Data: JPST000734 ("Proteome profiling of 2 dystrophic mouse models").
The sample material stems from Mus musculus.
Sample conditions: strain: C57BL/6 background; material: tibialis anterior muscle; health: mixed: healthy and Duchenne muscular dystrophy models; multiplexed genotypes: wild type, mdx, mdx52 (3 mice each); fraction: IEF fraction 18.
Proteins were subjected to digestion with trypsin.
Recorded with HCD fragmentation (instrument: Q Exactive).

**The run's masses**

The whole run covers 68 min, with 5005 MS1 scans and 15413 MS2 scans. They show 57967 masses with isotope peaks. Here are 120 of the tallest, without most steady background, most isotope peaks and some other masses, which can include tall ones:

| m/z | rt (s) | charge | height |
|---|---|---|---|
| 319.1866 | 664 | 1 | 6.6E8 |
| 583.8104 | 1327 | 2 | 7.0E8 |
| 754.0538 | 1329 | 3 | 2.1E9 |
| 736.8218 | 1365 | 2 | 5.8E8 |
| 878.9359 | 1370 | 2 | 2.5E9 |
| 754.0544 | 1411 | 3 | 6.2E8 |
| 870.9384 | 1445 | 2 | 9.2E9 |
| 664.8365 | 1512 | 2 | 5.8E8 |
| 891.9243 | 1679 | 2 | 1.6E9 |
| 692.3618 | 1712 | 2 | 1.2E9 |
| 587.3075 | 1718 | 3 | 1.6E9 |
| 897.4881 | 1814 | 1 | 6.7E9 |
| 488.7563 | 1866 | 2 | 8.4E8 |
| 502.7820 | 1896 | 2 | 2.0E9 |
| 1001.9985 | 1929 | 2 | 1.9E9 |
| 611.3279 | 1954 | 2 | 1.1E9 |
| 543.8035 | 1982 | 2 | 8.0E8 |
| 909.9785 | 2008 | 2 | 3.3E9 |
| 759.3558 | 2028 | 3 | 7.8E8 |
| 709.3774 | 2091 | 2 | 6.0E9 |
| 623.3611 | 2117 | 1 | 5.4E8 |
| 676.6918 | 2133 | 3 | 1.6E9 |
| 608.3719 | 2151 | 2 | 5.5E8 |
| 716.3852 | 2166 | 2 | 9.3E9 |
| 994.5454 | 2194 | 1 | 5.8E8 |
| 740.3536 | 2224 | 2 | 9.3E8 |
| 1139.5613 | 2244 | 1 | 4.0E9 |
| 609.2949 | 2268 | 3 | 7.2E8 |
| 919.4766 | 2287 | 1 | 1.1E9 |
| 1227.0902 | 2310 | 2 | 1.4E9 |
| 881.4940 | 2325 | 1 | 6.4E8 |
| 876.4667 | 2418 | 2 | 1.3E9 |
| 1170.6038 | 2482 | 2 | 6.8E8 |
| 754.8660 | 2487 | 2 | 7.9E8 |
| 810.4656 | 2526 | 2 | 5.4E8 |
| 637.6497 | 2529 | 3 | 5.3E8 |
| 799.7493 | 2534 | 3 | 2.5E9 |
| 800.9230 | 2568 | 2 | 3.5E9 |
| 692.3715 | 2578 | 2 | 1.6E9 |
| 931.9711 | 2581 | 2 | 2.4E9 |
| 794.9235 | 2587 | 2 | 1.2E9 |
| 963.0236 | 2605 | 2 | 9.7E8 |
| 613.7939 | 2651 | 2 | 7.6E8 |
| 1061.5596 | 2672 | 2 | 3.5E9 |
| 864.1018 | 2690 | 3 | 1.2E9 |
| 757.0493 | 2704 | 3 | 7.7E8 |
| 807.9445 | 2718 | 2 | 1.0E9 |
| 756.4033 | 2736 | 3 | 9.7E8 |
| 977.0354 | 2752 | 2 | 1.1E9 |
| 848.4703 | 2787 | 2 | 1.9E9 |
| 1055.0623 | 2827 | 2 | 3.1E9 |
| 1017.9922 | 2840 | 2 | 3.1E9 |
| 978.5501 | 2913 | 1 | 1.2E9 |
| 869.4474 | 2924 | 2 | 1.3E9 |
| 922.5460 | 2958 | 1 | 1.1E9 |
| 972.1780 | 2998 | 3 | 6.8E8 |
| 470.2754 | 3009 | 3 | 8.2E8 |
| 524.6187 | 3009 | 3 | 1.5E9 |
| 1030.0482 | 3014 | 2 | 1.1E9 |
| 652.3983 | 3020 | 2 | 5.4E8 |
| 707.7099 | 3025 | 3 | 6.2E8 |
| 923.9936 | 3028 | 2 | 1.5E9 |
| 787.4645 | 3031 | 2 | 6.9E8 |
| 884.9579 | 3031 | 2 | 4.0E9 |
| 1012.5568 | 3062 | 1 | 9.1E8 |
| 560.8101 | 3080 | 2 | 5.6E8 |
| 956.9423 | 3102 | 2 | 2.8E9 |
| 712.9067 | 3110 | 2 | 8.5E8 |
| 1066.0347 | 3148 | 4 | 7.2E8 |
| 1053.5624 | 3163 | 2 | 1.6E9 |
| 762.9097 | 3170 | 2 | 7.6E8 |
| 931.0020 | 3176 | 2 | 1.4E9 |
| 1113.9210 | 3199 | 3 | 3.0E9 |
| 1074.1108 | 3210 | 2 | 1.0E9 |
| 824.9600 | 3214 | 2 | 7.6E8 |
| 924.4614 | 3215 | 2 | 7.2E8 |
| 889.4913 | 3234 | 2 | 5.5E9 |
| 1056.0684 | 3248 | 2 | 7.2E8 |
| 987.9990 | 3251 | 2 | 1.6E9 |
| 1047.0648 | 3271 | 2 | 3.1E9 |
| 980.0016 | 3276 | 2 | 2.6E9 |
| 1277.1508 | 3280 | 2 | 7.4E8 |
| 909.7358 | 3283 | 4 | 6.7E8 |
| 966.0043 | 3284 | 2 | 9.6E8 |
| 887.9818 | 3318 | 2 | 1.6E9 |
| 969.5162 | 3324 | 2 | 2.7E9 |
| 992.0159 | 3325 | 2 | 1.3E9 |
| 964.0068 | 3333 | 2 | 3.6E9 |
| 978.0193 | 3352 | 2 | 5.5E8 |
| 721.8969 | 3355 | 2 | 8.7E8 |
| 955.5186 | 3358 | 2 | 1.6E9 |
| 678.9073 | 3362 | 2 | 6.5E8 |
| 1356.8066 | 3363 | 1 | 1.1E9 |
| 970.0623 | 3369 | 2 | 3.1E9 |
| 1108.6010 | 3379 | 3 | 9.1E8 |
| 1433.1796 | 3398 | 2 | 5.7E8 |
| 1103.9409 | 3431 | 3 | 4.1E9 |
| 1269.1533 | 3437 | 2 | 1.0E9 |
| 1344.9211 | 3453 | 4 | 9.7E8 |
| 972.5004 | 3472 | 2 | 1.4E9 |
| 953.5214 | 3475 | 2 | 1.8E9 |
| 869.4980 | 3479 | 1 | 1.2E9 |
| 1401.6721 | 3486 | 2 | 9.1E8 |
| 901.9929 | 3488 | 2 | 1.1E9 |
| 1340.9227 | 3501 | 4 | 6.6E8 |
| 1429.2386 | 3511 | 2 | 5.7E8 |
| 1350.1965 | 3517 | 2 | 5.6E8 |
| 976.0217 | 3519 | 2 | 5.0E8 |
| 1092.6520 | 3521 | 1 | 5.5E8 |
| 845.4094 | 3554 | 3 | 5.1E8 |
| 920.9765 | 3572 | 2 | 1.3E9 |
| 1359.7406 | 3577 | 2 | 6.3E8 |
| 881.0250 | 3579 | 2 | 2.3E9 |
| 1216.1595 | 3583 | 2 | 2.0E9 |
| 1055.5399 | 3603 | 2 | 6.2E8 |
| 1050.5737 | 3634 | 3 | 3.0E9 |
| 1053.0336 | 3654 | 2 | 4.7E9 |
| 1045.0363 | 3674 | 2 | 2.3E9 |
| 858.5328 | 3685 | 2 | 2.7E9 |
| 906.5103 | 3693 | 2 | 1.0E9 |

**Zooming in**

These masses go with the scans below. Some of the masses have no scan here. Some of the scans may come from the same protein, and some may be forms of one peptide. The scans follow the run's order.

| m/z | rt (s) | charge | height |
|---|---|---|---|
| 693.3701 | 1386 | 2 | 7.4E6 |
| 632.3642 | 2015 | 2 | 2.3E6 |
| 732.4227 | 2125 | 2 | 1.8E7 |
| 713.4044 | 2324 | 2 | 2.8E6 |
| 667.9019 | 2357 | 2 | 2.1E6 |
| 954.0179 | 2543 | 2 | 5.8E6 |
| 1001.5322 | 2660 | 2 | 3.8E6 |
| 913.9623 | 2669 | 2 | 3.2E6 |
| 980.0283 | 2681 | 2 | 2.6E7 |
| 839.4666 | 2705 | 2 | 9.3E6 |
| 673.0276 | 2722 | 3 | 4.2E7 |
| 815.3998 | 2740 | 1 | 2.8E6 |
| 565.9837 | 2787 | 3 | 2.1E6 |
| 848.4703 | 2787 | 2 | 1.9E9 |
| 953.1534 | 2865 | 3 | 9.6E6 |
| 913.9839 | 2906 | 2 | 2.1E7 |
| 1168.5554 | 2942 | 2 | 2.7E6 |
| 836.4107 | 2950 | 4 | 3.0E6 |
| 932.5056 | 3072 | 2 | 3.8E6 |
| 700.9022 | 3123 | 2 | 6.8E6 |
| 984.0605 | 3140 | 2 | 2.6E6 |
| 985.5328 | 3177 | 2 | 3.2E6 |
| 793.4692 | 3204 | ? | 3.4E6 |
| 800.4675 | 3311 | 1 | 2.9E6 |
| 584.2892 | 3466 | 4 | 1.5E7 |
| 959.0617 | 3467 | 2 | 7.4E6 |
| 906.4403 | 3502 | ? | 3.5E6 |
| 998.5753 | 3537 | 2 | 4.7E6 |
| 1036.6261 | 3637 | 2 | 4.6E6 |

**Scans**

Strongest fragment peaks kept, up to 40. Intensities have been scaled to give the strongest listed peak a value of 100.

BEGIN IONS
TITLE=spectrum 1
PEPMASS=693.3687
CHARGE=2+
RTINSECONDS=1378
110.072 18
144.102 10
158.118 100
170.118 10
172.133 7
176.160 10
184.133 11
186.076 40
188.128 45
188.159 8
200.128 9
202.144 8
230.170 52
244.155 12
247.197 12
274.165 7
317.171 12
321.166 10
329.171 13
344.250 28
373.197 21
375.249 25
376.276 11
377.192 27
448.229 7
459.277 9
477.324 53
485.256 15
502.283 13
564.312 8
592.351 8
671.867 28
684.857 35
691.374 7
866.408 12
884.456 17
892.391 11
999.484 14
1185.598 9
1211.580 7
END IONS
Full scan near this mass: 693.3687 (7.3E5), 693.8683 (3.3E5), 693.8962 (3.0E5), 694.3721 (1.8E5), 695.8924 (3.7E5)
Likeliest peptide: [TMT6plex]-R[Deamidated]DYEDTK[TMT6plex]
Estimated confidence: 90%
From: Nebulin (Neb, A0A571BF58)
Peak annotations: 230.17 -> whole tag, 376.28 -> y_1, 477.32 -> y_2, 485.26 -> b_2-NH3, 502.28 -> b_2, 592.35 -> y_3, 684.86 -> p-NH3(2+), 884.46 -> y_5, 892.39 -> b_5-NH3, 999.48 -> y_6

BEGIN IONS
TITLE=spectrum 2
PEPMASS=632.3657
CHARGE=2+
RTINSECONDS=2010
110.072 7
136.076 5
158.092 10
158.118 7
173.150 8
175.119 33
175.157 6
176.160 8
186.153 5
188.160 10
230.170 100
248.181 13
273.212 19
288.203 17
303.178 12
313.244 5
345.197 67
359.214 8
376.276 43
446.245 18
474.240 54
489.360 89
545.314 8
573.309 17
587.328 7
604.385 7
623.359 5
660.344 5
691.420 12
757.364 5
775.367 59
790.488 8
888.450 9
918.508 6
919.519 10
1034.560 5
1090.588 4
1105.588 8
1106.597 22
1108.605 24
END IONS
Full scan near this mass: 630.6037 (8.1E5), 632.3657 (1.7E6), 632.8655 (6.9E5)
Likeliest peptide: [TMT6plex]-DEVSDLK[TMT6plex]
Estimated confidence: 99%
From: Nebulin (Neb, A0A571BF58)
Peak annotations: 230.17 -> whole tag, 345.20 -> b_1, 376.28 -> y_1, 446.25 -> a_2, 474.24 -> b_2, 489.36 -> y_2, 545.31 -> a_3, 573.31 -> b_3, 604.39 -> y_3, 623.36 -> p-H2O(2+), 660.34 -> b_4, 691.42 -> y_4, 757.36 -> b_5-H2O, 775.37 -> b_5, 790.49 -> y_5, 888.45 -> b_6

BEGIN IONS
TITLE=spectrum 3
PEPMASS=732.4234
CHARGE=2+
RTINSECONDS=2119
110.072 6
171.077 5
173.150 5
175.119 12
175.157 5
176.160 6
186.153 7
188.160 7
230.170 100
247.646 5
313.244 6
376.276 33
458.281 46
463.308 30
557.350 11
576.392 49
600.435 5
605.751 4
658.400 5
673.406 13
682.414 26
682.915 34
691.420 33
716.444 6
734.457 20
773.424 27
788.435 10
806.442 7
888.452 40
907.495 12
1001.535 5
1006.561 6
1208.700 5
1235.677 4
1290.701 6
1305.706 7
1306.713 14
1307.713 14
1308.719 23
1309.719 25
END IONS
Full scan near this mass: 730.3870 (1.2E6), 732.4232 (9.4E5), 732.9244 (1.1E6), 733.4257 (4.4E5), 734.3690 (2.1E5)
Likeliest peptide: [TMT6plex]-K[Succinyl]VTDDISK[TMT6plex]
Estimated confidence: 90%
From: Nebulin (Neb, A0A571BF58)
Peak annotations: 230.17 -> whole tag, 376.28 -> y_1, 458.28 -> b_1, 463.31 -> y_2, 557.35 -> b_2, 576.39 -> y_3, 658.40 -> b_3, 673.41 -> y_4-H2O, 691.42 -> y_4, 773.42 -> b_4, 788.44 -> y_5-H2O, 806.44 -> y_5, 888.45 -> b_5, 907.50 -> y_6, 1001.54 -> b_6, 1006.56 -> y_7

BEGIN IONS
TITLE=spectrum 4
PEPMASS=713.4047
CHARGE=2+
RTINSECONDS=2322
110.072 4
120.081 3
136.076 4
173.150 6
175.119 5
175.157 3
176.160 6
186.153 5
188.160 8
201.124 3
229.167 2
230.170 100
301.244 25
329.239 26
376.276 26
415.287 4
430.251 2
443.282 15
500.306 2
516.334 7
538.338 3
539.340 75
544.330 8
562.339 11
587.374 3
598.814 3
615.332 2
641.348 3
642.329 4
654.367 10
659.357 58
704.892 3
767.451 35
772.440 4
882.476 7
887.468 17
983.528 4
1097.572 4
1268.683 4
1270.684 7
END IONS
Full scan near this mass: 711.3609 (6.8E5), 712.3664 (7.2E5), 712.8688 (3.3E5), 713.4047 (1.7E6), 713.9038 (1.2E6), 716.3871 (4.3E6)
Likeliest peptide: [TMT6plex]-VNTN[Deamidated]LDYK[TMT6plex]
Estimated confidence: 99%
From: Nebulin (Neb, A0A571BF58)
Peak annotations: 136.08 -> imm(Y), 230.17 -> whole tag, 301.24 -> a_1, 329.24 -> b_1, 376.28 -> y_1, 415.29 -> a_2, 443.28 -> b_2, 516.33 -> a_3, 539.34 -> y_2, 544.33 -> b_3, 641.35 -> b_4-H2O, 642.33 -> b_4-NH3, 654.37 -> y_3, 659.36 -> b_4, 704.89 -> p-NH3(2+), 767.45 -> y_4, 772.44 -> b_5, 882.48 -> y_5, 887.47 -> b_6, 983.53 -> y_6, 1097.57 -> y_7

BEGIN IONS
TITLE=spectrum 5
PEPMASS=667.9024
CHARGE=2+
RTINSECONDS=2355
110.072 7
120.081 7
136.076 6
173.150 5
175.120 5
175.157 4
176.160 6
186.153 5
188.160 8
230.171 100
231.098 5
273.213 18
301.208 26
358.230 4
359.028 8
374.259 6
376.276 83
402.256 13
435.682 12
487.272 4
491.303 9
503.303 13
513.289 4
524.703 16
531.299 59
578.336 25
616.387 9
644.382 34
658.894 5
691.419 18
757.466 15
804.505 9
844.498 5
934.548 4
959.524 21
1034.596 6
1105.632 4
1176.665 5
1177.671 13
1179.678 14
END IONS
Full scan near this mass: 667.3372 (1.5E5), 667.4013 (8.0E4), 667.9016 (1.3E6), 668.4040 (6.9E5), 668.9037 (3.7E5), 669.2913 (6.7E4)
Likeliest peptide: [TMT6plex]-ATEILSDK[TMT6plex]
Estimated confidence: 99%
From: Nebulin (Neb, A0A571BF58)
Peak annotations: 230.17 -> whole tag, 231.10 -> internal-TE, 273.21 -> a_1, 301.21 -> b_1, 374.26 -> a_2, 376.28 -> y_1, 402.26 -> b_2, 491.30 -> y_2, 503.30 -> a_3, 513.29 -> b_3-H2O, 531.30 -> b_3, 578.34 -> y_3, 616.39 -> a_4, 644.38 -> b_4, 658.89 -> p-H2O(2+), 691.42 -> y_4, 757.47 -> b_5, 804.51 -> y_5, 844.50 -> b_6, 959.52 -> b_7, 1034.60 -> y_7

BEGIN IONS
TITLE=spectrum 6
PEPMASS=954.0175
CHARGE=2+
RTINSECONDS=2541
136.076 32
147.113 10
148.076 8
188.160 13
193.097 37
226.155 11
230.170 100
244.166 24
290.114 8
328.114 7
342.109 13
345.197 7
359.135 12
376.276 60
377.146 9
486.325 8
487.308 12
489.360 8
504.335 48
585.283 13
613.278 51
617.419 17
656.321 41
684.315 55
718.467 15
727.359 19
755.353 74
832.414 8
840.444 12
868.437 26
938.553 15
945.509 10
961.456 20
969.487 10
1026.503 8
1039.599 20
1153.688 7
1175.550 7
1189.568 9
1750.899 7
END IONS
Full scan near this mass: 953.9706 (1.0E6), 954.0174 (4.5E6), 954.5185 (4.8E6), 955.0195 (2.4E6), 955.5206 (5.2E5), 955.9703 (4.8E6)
Likeliest peptide: [TMT6plex]-DD[Dehydrated]GNAAITGYTIQK[TMT6plex]
Estimated confidence: 85%
From: Myosin-binding protein C, slow-type (Mybpc1, Q6P6L5)
Peak annotations: 136.08 -> imm(Y), 230.17 -> whole tag, 345.20 -> b_1, 376.28 -> y_1, 486.33 -> y_2-H2O, 487.31 -> y_2-NH3, 504.34 -> y_2, 585.28 -> a_4, 613.28 -> b_4, 617.42 -> y_3, 656.32 -> a_5, 684.32 -> b_5, 718.47 -> y_4, 727.36 -> a_6, 755.35 -> b_6, 840.44 -> a_7, 868.44 -> b_7, 938.55 -> y_6, 945.51 -> p-NH3(2+), 969.49 -> b_8, 1026.50 -> b_9, 1039.60 -> y_7, 1189.57 -> b_10

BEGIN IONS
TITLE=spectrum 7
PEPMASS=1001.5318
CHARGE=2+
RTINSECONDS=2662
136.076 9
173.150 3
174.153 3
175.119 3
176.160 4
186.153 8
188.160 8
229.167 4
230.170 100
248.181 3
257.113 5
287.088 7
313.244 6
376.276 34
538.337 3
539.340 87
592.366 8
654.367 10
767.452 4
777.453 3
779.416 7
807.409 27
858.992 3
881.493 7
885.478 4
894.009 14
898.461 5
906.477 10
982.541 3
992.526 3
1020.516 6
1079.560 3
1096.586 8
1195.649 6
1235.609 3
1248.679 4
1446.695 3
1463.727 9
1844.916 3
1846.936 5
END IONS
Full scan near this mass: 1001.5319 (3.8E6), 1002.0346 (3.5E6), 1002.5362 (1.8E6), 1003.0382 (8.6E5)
Compared with scan 4, the neutral mass is about 576.25 Da heavier. The peaks in common include that scan's y_1, y_2, y_3 and y_4. Shifted by that mass: that scan's b_4 to 1235.61 (b_8 here), b_6 to 1463.73 (b_10 here).
Likeliest peptide: [TMT6plex]-DAYK[Succinyl]VNTNLDYK[TMT6plex]
Estimated confidence: 80%
From: Nebulin (Neb, A0A571BF58), if the peptide is right
Peak annotations: 136.08 -> imm(Y), 230.17 -> whole tag, 376.28 -> y_1, 539.34 -> y_2, 654.37 -> y_3, 767.45 -> y_4, 779.42 -> a_4, 807.41 -> b_4, 881.49 -> y_5, 906.48 -> b_5, 982.54 -> y_6, 992.53 -> p-H2O(2+), 1020.52 -> b_6, 1079.56 -> y_7-NH3, 1096.59 -> y_7, 1195.65 -> y_8, 1235.61 -> b_8, 1446.70 -> b_10-NH3, 1463.73 -> b_10

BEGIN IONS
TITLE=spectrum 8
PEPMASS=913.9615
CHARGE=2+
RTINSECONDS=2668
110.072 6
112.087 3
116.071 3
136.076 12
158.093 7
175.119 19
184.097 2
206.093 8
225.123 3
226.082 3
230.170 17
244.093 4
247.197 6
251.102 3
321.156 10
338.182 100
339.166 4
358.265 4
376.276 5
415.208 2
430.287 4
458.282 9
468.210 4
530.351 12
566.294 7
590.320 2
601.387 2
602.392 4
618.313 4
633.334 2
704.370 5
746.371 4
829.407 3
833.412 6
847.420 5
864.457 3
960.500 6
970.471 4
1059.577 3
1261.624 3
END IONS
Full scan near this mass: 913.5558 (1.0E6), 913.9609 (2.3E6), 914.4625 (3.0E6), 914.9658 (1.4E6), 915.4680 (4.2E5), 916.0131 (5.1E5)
Likeliest peptide: [TMT6plex]-K[Succinyl]C[Carbamidomethyl]QTLVSDIDYR
Estimated confidence: 90%
From: Nebulin (Neb, A0A571BF58)
Peak annotations: 112.09 -> imm(R-NH3), 136.08 -> imm(Y), 158.09 -> y_1-NH3, 175.12 -> y_1, 230.17 -> whole tag, 321.16 -> y_2-NH3, 338.18 -> y_2, 430.29 -> a_1, 458.28 -> b_1, 566.29 -> y_4, 590.32 -> a_2, 618.31 -> b_2, 746.37 -> b_3, 829.41 -> b_4-H2O, 847.42 -> b_4, 960.50 -> b_5, 1059.58 -> b_6, 1261.62 -> b_8

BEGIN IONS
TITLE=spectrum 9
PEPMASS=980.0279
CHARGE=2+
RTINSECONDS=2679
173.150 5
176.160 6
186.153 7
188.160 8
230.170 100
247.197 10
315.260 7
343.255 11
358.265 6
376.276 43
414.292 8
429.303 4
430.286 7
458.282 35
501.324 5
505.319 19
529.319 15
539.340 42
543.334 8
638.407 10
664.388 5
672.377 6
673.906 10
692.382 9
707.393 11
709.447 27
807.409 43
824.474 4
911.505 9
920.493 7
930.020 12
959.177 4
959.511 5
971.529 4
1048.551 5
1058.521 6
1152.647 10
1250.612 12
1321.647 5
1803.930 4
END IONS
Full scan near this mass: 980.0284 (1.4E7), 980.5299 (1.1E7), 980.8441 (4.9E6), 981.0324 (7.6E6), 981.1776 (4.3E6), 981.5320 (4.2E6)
Likeliest peptide: [TMT6plex]-K[Succinyl]AYDLQSDAVYK[TMT6plex]
Estimated confidence: 90%
From: Nebulin (Neb, A0A571BF58)
Peak annotations: 230.17 -> whole tag, 358.27 -> y_1-H2O, 376.28 -> y_1, 430.29 -> a_1, 458.28 -> b_1, 501.32 -> a_2, 529.32 -> b_2, 539.34 -> y_2, 638.41 -> y_3, 664.39 -> a_3, 692.38 -> b_3, 709.45 -> y_4, 807.41 -> b_4, 824.47 -> y_5, 911.51 -> y_6, 920.49 -> b_5, 1048.55 -> b_6, 1152.65 -> y_8, 1250.61 -> b_8, 1321.65 -> b_9

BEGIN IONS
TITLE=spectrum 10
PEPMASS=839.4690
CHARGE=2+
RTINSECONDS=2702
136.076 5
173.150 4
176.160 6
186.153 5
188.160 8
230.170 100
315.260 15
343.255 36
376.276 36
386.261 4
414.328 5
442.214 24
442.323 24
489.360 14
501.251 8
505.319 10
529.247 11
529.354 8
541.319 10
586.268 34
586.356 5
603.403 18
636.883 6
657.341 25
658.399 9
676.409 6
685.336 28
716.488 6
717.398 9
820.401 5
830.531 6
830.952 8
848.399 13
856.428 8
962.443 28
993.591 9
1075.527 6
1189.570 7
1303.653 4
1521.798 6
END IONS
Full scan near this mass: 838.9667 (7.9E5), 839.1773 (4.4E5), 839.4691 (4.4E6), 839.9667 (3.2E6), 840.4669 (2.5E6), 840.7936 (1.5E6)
Likeliest peptide: [TMT6plex]-D[Dehydrated]DSGVYNINLK[TMT6plex]
Estimated confidence: 45%
Other candidates: [TMT6plex]-DD[Dehydrated]SGVYNINLK[TMT6plex] 45%
The site of the modification is ambiguous.
From: Myosin-binding protein C, slow-type (Mybpc1, Q6P6L5)
Peak annotations for the leading candidate: 136.08 -> imm(Y), 230.17 -> whole tag, 376.28 -> y_1, 442.21 -> b_2, 489.36 -> y_2, 501.25 -> a_3, 529.25 -> b_3, 586.27 -> b_4, 603.40 -> y_3, 657.34 -> a_5, 685.34 -> b_5, 716.49 -> y_4, 820.40 -> a_6, 830.53 -> y_5, 830.95 -> p-NH3(2+), 848.40 -> b_6, 962.44 -> b_7, 993.59 -> y_6, 1075.53 -> b_8, 1189.57 -> b_9

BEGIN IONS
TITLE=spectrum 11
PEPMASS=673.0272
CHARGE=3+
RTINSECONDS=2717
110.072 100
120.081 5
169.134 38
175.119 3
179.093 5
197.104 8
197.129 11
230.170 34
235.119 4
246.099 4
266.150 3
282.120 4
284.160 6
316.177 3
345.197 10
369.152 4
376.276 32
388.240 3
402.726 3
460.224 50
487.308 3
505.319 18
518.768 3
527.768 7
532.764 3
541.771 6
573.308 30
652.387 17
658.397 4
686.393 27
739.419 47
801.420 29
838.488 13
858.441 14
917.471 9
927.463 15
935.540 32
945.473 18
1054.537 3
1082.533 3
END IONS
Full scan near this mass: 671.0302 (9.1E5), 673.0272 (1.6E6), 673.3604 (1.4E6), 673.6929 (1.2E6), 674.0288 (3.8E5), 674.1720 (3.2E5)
Likeliest peptide: [TMT6plex]-DDILN[Deamidated]GSHPVSFEK[TMT6plex]
Estimated confidence: 99%
From: Talin-2 (Tln2, Q71LX4)
Peak annotations: 110.07 -> imm(H), 120.08 -> imm(F), 169.13 -> internal-PV-CO, 197.13 -> internal-PV, 230.17 -> whole tag, 235.12 -> internal-HP, 266.15 -> internal-PVS-H2O, 282.12 -> internal-GSH, 284.16 -> internal-PVS, 345.20 -> b_1, 376.28 -> y_1, 460.22 -> b_2, 487.31 -> y_2-H2O, 505.32 -> y_2, 532.76 -> b_8-H2O(2+), 541.77 -> b_8(2+), 573.31 -> b_3, 652.39 -> y_3, 658.40 -> a_4, 686.39 -> b_4, 739.42 -> y_4, 801.42 -> b_5, 838.49 -> y_5, 858.44 -> b_6, 927.46 -> b_7-H2O, 935.54 -> y_6, 945.47 -> b_7, 1054.54 -> a_8, 1082.53 -> b_8

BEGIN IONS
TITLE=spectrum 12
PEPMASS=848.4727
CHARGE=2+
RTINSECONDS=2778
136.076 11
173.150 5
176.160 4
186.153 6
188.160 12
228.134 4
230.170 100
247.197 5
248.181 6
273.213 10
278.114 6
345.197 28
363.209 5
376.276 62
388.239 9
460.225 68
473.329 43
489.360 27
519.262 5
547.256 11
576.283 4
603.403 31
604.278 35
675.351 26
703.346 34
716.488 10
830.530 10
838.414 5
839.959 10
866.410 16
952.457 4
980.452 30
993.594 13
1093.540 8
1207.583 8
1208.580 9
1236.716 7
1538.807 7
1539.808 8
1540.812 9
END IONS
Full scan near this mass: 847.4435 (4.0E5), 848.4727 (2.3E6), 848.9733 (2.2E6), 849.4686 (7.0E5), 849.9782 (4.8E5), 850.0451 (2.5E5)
Likeliest peptide: [TMT6plex]-DDSGVYNINLK[TMT6plex]
Estimated confidence: 99%
From: Myosin-binding protein C, slow-type (Mybpc1, Q6P6L5)
Peak annotations: 136.08 -> imm(Y), 228.13 -> internal-NI, 230.17 -> whole tag, 278.11 -> internal-YN, 345.20 -> b_1, 376.28 -> y_1, 460.23 -> b_2, 489.36 -> y_2, 519.26 -> a_3, 547.26 -> b_3, 576.28 -> a_4, 603.40 -> y_3, 604.28 -> b_4, 675.35 -> a_5, 703.35 -> b_5, 716.49 -> y_4, 830.53 -> y_5, 838.41 -> a_6, 839.96 -> p-NH3(2+), 866.41 -> b_6, 952.46 -> a_7, 980.45 -> b_7, 993.59 -> y_6, 1093.54 -> b_8, 1207.58 -> b_9, 1208.58 -> b_9 isotope, 1236.72 -> y_9

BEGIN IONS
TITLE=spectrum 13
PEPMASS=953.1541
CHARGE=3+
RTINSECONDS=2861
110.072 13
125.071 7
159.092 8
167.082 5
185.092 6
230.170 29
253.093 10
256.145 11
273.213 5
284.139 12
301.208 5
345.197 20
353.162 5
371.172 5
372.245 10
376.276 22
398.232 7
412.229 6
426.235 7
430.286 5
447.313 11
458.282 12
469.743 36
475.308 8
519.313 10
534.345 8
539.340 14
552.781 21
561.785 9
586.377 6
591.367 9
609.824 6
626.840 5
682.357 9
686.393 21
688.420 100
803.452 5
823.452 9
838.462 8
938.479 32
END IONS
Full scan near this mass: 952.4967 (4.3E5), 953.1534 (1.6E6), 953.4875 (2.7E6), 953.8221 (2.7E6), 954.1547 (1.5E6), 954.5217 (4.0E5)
Likeliest peptide: [TMT6plex]-DIK[Succinyl]HDPSLQPWSASYDPGSAK[TMT6plex]
Estimated confidence: 85%
From: Carbonic anhydrase 3 (Ca3, P16015)
Peak annotations: 110.07 -> imm(H), 159.09 -> imm(W), 167.08 -> internal-PS-H2O, 185.09 -> internal-PS, 230.17 -> whole tag, 253.09 -> internal-HD, 256.15 -> internal-PW-CO, 284.14 -> internal-PW, 345.20 -> b_1, 353.16 -> internal-PWS-H2O, 371.17 -> internal-PWS, 376.28 -> y_1, 412.23 -> b_4(2+), 426.24 -> internal-PSLQ, 430.29 -> a_2, 447.31 -> y_2, 458.28 -> b_2, 469.74 -> b_5(2+), 534.35 -> y_3, 552.78 -> b_7-H2O(2+), 561.79 -> b_7(2+), 591.37 -> y_4, 682.36 -> b_9(2+), 686.39 -> b_3, 688.42 -> y_5, 803.45 -> y_6, 823.45 -> b_4, 938.48 -> b_5

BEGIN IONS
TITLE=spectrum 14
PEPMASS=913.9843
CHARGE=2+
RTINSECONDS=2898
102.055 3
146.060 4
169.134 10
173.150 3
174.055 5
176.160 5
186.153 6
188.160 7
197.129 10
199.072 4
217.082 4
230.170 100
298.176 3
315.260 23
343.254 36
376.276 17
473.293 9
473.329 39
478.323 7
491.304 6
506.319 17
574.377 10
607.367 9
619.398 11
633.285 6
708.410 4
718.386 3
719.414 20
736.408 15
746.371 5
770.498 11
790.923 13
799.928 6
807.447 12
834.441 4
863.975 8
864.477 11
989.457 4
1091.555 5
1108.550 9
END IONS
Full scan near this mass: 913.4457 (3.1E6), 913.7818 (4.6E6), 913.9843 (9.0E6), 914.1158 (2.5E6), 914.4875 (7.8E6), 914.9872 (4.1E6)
Likeliest peptide: [TMT6plex]-LYTEAWDK[Succinyl]DK[TMT6plex]
Estimated confidence: 90%
From: Nebulin (Neb, A0A571BF58)
Peak annotations: 102.06 -> imm(E), 230.17 -> whole tag, 315.26 -> a_1, 343.25 -> b_1, 376.28 -> y_1, 473.29 -> y_2-H2O, 478.32 -> a_2, 491.30 -> y_2, 506.32 -> b_2, 607.37 -> b_3, 708.41 -> a_4, 719.41 -> y_3, 736.41 -> b_4, 807.45 -> b_5, 834.44 -> y_4, 1091.56 -> y_6, 1108.55 -> b_7

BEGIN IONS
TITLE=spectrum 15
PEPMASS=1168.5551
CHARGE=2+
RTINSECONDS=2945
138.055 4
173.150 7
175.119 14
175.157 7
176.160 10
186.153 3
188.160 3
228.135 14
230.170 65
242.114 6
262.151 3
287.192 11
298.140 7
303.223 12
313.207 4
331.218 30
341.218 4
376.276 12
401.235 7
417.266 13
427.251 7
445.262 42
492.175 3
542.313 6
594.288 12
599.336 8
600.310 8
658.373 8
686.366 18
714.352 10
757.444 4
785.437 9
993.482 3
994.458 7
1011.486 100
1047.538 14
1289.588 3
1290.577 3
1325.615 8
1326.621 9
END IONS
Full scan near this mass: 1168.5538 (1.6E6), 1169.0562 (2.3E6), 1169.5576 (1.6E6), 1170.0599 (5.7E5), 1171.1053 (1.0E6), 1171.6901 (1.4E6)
Likeliest peptide: [TMT6plex]-TNPGSVFDYDPAED[Dehydrated]NIQSR
Estimated confidence: 90%
From: Nebulin (Neb, A0A571BF58)
Peak annotations: 175.12 -> y_1, 228.14 -> internal-NI, 230.17 -> whole tag, 242.11 -> internal-PGS, 262.15 -> y_2, 298.14 -> internal-PAE, 303.22 -> a_1, 331.22 -> b_1, 417.27 -> a_2, 427.25 -> b_2-H2O, 445.26 -> b_2, 542.31 -> b_3, 599.34 -> b_4, 600.31 -> y_5-NH3, 658.37 -> a_5, 686.37 -> b_5, 714.35 -> y_6, 757.44 -> a_6, 785.44 -> b_6, 993.48 -> y_9-H2O, 994.46 -> y_9-NH3, 1011.49 -> y_9, 1047.54 -> b_8, 1289.59 -> y_11, 1325.62 -> b_10, 1326.62 -> b_10 isotope

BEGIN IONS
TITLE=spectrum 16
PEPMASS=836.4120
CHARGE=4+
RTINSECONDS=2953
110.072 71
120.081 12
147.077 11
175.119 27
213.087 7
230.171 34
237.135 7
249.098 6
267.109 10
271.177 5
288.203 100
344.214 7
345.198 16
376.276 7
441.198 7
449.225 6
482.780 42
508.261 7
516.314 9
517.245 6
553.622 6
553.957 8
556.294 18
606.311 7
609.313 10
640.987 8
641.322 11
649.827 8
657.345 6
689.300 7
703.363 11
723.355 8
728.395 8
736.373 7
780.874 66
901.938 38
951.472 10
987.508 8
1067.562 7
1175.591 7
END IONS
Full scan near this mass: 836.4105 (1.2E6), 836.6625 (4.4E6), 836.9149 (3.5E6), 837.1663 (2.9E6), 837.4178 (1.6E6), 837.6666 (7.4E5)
Likeliest peptide: [TMT6plex]-DK[TMT6plex]FDSC[Carbamidomethyl]SFDLEVHESTGTTPN[Deamidated]IDIR
Estimated confidence: 98%
From: Myosin-binding protein C, slow-type (Mybpc1, Q6P6L5)
Peak annotations: 110.07 -> imm(H), 120.08 -> imm(F), 175.12 -> y_1, 213.09 -> internal-PN[Deamidated], 230.17 -> whole tag, 237.14 -> internal-VH, 249.10 -> internal-HE-H2O, 267.11 -> internal-HE, 271.18 -> y_2-NH3, 288.20 -> y_2, 345.20 -> b_1, 441.20 -> internal-PN[Deamidated]ID, 482.78 -> b_4(2+), 516.31 -> y_4, 606.31 -> b_6(2+), 649.83 -> b_7(2+), 723.36 -> b_8(2+), 728.40 -> y_6, 780.87 -> b_9(2+), 901.94 -> b_11(2+), 951.47 -> b_12(2+), 987.51 -> y_9, 1175.59 -> y_11

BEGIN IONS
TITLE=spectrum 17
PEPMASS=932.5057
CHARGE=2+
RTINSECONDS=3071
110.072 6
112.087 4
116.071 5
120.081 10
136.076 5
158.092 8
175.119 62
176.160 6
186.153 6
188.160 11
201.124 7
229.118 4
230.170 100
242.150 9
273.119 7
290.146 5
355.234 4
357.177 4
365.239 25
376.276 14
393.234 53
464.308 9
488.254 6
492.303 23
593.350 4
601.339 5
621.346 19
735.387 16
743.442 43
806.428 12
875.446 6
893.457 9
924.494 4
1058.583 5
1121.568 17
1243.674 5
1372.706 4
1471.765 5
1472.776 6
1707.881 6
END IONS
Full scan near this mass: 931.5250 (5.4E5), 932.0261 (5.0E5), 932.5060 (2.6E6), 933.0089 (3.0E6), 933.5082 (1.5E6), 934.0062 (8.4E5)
Likeliest peptide: [TMT6plex]-YVENASIDIQIVDR
Estimated confidence: 99%
From: Myosin-binding protein C, slow-type (Mybpc1, Q6P6L5)
Peak annotations: 112.09 -> imm(R-NH3), 136.08 -> imm(Y), 158.09 -> y_1-NH3, 175.12 -> y_1, 201.12 -> internal-SI, 229.12 -> internal-VE, 230.17 -> whole tag, 242.15 -> internal-IQ, 273.12 -> y_2-NH3, 290.15 -> y_2, 355.23 -> internal-IQI, 357.18 -> internal-DIQ, 365.24 -> a_1, 393.23 -> b_1, 464.31 -> a_2, 492.30 -> b_2, 593.35 -> a_3, 621.35 -> b_3, 735.39 -> b_4, 743.44 -> y_6, 806.43 -> b_5, 875.45 -> b_6-H2O, 893.46 -> b_6, 1058.58 -> y_9, 1121.57 -> b_8, 1243.67 -> y_11, 1372.71 -> y_12, 1471.77 -> y_13, 1472.78 -> y_13 isotope

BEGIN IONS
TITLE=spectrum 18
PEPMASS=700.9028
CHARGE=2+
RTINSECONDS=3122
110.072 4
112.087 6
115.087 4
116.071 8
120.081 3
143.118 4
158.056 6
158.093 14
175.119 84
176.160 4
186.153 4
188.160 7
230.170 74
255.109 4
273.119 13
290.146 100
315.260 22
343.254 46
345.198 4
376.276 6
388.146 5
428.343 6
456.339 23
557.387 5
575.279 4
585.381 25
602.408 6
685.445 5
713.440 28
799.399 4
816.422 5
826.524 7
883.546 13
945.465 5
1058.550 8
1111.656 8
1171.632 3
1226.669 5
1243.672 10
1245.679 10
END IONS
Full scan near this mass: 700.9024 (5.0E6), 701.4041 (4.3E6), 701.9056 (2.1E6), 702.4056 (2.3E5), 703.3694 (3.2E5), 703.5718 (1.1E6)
Likeliest peptide: [TMT6plex]-LIEQLGLDDR
Estimated confidence: 99%
From: Nesprin-1 (Syne1, Q6ZWR6)
Peak annotations: 112.09 -> imm(R-NH3), 158.09 -> y_1-NH3, 175.12 -> y_1, 230.17 -> whole tag, 273.12 -> y_2-NH3, 290.15 -> y_2, 315.26 -> a_1, 343.25 -> b_1, 388.15 -> y_3-NH3, 428.34 -> a_2, 456.34 -> b_2, 557.39 -> a_3, 575.28 -> y_5, 585.38 -> b_3, 685.45 -> a_4, 713.44 -> b_4, 799.40 -> y_7-NH3, 816.42 -> y_7, 826.52 -> b_5, 883.55 -> b_6, 945.47 -> y_8, 1058.55 -> y_9, 1111.66 -> b_8

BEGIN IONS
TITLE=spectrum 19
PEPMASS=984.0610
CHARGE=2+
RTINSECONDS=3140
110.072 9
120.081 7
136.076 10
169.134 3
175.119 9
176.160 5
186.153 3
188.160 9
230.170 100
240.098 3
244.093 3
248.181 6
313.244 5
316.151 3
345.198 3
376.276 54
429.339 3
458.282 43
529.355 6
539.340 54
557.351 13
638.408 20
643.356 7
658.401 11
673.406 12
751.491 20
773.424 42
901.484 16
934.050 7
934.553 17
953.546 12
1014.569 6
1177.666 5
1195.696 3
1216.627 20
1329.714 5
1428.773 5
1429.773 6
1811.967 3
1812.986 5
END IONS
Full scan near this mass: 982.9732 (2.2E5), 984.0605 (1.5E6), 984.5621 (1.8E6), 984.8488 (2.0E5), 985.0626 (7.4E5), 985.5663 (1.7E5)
Likeliest peptide: [TMT6plex]-K[Succinyl]VTDQISDIVYK[TMT6plex]
Estimated confidence: 90%
From: Nebulin (Neb, A0A571BF58)
Peak annotations: 136.08 -> imm(Y), 230.17 -> whole tag, 244.09 -> internal-DQ, 316.15 -> internal-VTD, 376.28 -> y_1, 458.28 -> b_1, 529.36 -> a_2, 539.34 -> y_2, 557.35 -> b_2, 638.41 -> y_3, 658.40 -> b_3, 751.49 -> y_4, 773.42 -> b_4, 901.48 -> b_5, 953.55 -> y_6, 1014.57 -> b_6, 1177.67 -> y_8-NH3, 1216.63 -> b_8, 1329.71 -> b_9, 1428.77 -> b_10, 1429.77 -> b_10 isotope

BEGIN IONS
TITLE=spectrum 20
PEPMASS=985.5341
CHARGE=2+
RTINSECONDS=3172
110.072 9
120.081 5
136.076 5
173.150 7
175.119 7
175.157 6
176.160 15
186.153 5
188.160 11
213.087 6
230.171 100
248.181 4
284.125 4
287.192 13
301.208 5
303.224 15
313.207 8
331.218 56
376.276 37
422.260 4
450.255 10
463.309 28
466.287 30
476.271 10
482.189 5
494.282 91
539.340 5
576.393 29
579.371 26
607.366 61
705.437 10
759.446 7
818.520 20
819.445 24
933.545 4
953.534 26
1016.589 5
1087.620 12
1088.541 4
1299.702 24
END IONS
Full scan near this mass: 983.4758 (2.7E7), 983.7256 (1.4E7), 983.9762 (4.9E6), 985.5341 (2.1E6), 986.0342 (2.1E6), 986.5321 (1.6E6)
Likeliest peptide: [TMT6plex]-TYLPDAM[Oxidation]DLELSK[TMT6plex]
Estimated confidence: 99%
From: Nebulin (Neb, A0A571BF58)
Peak annotations: 136.08 -> imm(Y), 213.09 -> internal-PD, 230.17 -> whole tag, 284.13 -> internal-PDA, 303.22 -> a_1, 331.22 -> b_1, 376.28 -> y_1, 463.31 -> y_2, 466.29 -> a_2, 476.27 -> b_2-H2O, 494.28 -> b_2, 576.39 -> y_3, 579.37 -> a_3, 607.37 -> b_3, 705.44 -> y_4, 818.52 -> y_5, 819.45 -> b_5, 933.55 -> y_6, 953.53 -> p-CH4SO(2+), 1016.59 -> y_7-CH4SO, 1087.62 -> y_8-CH4SO, 1088.54 -> b_8-CH4SO, 1299.70 -> y_10-CH4SO

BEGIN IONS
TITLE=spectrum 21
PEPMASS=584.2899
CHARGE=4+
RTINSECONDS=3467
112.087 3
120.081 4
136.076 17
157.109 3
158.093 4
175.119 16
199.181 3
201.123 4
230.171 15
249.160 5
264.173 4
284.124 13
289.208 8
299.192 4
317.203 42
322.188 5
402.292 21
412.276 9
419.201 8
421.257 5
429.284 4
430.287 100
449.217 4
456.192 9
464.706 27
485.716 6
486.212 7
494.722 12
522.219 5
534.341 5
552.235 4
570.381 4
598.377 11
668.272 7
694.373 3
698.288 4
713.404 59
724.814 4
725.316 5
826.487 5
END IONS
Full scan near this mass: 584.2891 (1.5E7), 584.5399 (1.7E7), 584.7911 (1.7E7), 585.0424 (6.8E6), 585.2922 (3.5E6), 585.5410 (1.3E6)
Likeliest peptide: [TMT6plex]-SLPADILYEDQQC[Carbamidomethyl]LVFR + a calcium ion in place of two protons (+37.947 Da) (site open)
Estimated confidence: 90%
From: Adenosine 5'-monophosphoramidase HINT2 (Hint2, Q9D0S9)
Peak annotations: 112.09 -> imm(R-NH3), 120.08 -> imm(F), 136.08 -> imm(Y), 157.11 -> y_1-H2O, 158.09 -> y_1-NH3, 175.12 -> y_1, 230.17 -> whole tag, 284.12 -> internal-PAD, 289.21 -> a_1, 317.20 -> b_1, 322.19 -> y_2, 402.29 -> a_2, 412.28 -> b_2-H2O, 421.26 -> y_3, 430.29 -> b_2, 534.34 -> y_4, 552.24 -> y_8(2+), 570.38 -> a_4, 598.38 -> b_4, 694.37 -> y_5, 698.29 -> y_10(2+), 713.40 -> b_5, 826.49 -> b_6

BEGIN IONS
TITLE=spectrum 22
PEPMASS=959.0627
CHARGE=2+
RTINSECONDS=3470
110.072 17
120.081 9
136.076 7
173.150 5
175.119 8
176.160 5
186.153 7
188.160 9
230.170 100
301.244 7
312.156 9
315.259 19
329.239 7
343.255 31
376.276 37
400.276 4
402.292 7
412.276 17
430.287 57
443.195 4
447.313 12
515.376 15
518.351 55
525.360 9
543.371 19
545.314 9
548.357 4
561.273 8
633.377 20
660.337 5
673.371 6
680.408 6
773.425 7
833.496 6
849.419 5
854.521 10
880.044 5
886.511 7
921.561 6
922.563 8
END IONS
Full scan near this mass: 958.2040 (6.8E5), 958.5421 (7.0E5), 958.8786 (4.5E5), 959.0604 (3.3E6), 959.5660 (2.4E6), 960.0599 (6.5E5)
Likeliest peptide: [TMT6plex]-ISIPVDMVSIN[Deamidated]AAK[TMT6plex]
Estimated confidence: 99%
From: Nebulin (Neb, A0A571BF58)
Peak annotations: 230.17 -> whole tag, 312.16 -> internal-PVD, 315.26 -> a_1, 343.26 -> b_1, 376.28 -> y_1, 402.29 -> a_2, 412.28 -> b_2-H2O, 430.29 -> b_2, 443.20 -> internal-PVDM, 447.31 -> y_2, 515.38 -> a_3, 518.35 -> y_3, 525.36 -> b_3-H2O, 543.37 -> b_3, 633.38 -> y_4, 833.50 -> y_6, 854.52 -> b_6

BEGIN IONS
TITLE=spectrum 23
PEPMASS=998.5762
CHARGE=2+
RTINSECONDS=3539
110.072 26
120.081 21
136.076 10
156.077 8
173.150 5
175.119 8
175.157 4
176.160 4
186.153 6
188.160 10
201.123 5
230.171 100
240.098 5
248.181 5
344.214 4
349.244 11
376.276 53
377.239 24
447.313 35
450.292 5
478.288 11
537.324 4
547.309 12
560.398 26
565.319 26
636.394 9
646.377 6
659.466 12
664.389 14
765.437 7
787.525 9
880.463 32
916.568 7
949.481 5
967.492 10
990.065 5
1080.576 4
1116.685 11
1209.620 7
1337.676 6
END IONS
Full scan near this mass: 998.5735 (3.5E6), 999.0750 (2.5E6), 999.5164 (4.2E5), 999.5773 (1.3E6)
Likeliest peptide: [TMT6plex]-FTSVTDSLEQVLAK[TMT6plex]
Estimated confidence: 99%
From: Nebulin (Neb, A0A571BF58)
Peak annotations: 120.08 -> imm(F), 201.12 -> internal-VT, 230.17 -> whole tag, 349.24 -> a_1, 376.28 -> y_1, 377.24 -> b_1, 447.31 -> y_2, 450.29 -> a_2, 478.29 -> b_2, 537.32 -> a_3, 547.31 -> b_3-H2O, 560.40 -> y_3, 565.32 -> b_3, 636.39 -> a_4, 646.38 -> b_4-H2O, 659.47 -> y_4, 664.39 -> b_4, 765.44 -> b_5, 787.53 -> y_5, 880.46 -> b_6, 916.57 -> y_6, 949.48 -> b_7-H2O, 967.49 -> b_7, 990.07 -> p-NH3(2+), 1080.58 -> b_8, 1116.69 -> y_8, 1209.62 -> b_9, 1337.68 -> b_10

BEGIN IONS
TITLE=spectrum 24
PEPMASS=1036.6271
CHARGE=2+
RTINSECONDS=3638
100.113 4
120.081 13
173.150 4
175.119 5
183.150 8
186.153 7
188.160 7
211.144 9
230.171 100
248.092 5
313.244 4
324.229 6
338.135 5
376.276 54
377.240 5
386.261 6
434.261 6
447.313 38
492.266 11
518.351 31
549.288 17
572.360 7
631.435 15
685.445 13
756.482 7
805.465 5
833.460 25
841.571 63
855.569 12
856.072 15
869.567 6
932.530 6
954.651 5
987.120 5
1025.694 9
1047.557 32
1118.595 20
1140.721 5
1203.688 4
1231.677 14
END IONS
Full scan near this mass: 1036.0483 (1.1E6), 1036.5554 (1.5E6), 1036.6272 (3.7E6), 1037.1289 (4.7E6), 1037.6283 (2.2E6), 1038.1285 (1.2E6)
Likeliest peptide: [TMT6plex]-FDIK[Succinyl]VDAIPLLAAK[TMT6plex]
Estimated confidence: 90%
From: Nebulin (Neb, A0A571BF58)
Peak annotations: 120.08 -> imm(F), 183.15 -> internal-IP-CO, 211.14 -> internal-IP, 230.17 -> whole tag, 324.23 -> internal-IPL, 376.28 -> y_1, 377.24 -> b_1, 447.31 -> y_2, 492.27 -> b_2, 518.35 -> y_3, 631.44 -> y_4, 805.47 -> a_4, 833.46 -> b_4, 841.57 -> y_6, 932.53 -> b_5, 954.65 -> y_7, 1025.69 -> y_8, 1047.56 -> b_6, 1118.60 -> b_7, 1140.72 -> y_9, 1203.69 -> a_8, 1231.68 -> b_8

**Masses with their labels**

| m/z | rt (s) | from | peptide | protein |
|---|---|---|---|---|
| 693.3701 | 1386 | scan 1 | [TMT6plex]-R[Deamidated]DYEDTK[TMT6plex] | Neb |
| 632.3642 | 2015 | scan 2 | [TMT6plex]-DEVSDLK[TMT6plex] | Neb |
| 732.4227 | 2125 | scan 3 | [TMT6plex]-K[Succinyl]VTDDISK[TMT6plex] | Neb |
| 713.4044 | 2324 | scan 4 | [TMT6plex]-VNTN[Deamidated]LDYK[TMT6plex] | Neb |
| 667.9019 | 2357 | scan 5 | [TMT6plex]-ATEILSDK[TMT6plex] | Neb |
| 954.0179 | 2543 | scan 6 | [TMT6plex]-DD[Dehydrated]GNAAITGYTIQK[TMT6plex] | Mybpc1 |
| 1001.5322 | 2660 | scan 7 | [TMT6plex]-DAYK[Succinyl]VNTNLDYK[TMT6plex] (uncertain) | Neb, if the peptide is right |
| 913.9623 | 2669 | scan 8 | [TMT6plex]-K[Succinyl]C[Carbamidomethyl]QTLVSDIDYR | Neb |
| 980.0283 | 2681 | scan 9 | [TMT6plex]-K[Succinyl]AYDLQSDAVYK[TMT6plex] | Neb |
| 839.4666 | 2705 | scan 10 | [TMT6plex]-D[Dehydrated]DSGVYNINLK[TMT6plex] (site uncertain) | Mybpc1 |
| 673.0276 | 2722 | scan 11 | [TMT6plex]-DDILN[Deamidated]GSHPVSFEK[TMT6plex] | Tln2 |
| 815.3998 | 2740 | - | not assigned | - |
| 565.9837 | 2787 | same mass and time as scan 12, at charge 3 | [TMT6plex]-DDSGVYNINLK[TMT6plex] | Mybpc1 |
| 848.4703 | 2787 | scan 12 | [TMT6plex]-DDSGVYNINLK[TMT6plex] | Mybpc1 |
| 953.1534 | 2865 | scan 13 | [TMT6plex]-DIK[Succinyl]HDPSLQPWSASYDPGSAK[TMT6plex] | Ca3 |
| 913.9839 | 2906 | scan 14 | [TMT6plex]-LYTEAWDK[Succinyl]DK[TMT6plex] | Neb |
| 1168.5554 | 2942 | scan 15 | [TMT6plex]-TNPGSVFDYDPAED[Dehydrated]NIQSR | Neb |
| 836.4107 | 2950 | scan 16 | [TMT6plex]-DK[TMT6plex]FDSC[Carbamidomethyl]SFDLEVHESTGTTPN[Deamidated]IDIR | Mybpc1 |
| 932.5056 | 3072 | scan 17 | [TMT6plex]-YVENASIDIQIVDR | Mybpc1 |
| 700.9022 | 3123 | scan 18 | [TMT6plex]-LIEQLGLDDR | Syne1 |
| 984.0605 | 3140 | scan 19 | [TMT6plex]-K[Succinyl]VTDQISDIVYK[TMT6plex] | Neb |
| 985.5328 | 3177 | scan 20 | [TMT6plex]-TYLPDAM[Oxidation]DLELSK[TMT6plex] | Neb |
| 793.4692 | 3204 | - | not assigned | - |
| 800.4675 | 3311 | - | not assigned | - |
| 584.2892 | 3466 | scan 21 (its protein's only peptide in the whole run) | [TMT6plex]-SLPADILYEDQQC[Carbamidomethyl]LVFR + a calcium ion in place of two protons (+37.947 Da) (site open) | Hint2 (rests on one peptide) |
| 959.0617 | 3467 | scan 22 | [TMT6plex]-ISIPVDMVSIN[Deamidated]AAK[TMT6plex] | Neb |
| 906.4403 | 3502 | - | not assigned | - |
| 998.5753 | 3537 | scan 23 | [TMT6plex]-FTSVTDSLEQVLAK[TMT6plex] | Neb |
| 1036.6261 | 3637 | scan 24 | [TMT6plex]-FDIK[Succinyl]VDAIPLLAAK[TMT6plex] | Neb |

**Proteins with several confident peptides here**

- Scans 1, 2, 3, 4, 5, 8, 9, 14, 15, 19, 20, 22, 23 and 24: 14 peptides of Nebulin (Neb, A0A571BF58). These scans cover residues 568-581, 1164-1176, 2919-2926, 2937-2950, 2960-2969, 3855-3866, 4539-4552, 4795-4806, 5259-5265, 5558-5569, 6015-6022, 6264-6270, 6300-6307 and 7355-7373 of its 7523 residues. Scan 7 may belong here too.
- Scans 6, 10, 12, 16 and 17: 4 peptides of Myosin-binding protein C, slow-type (Mybpc1, Q6P6L5). These scans cover residues 149-173, 593-603, 901-914 and 940-953 of its 1124 residues.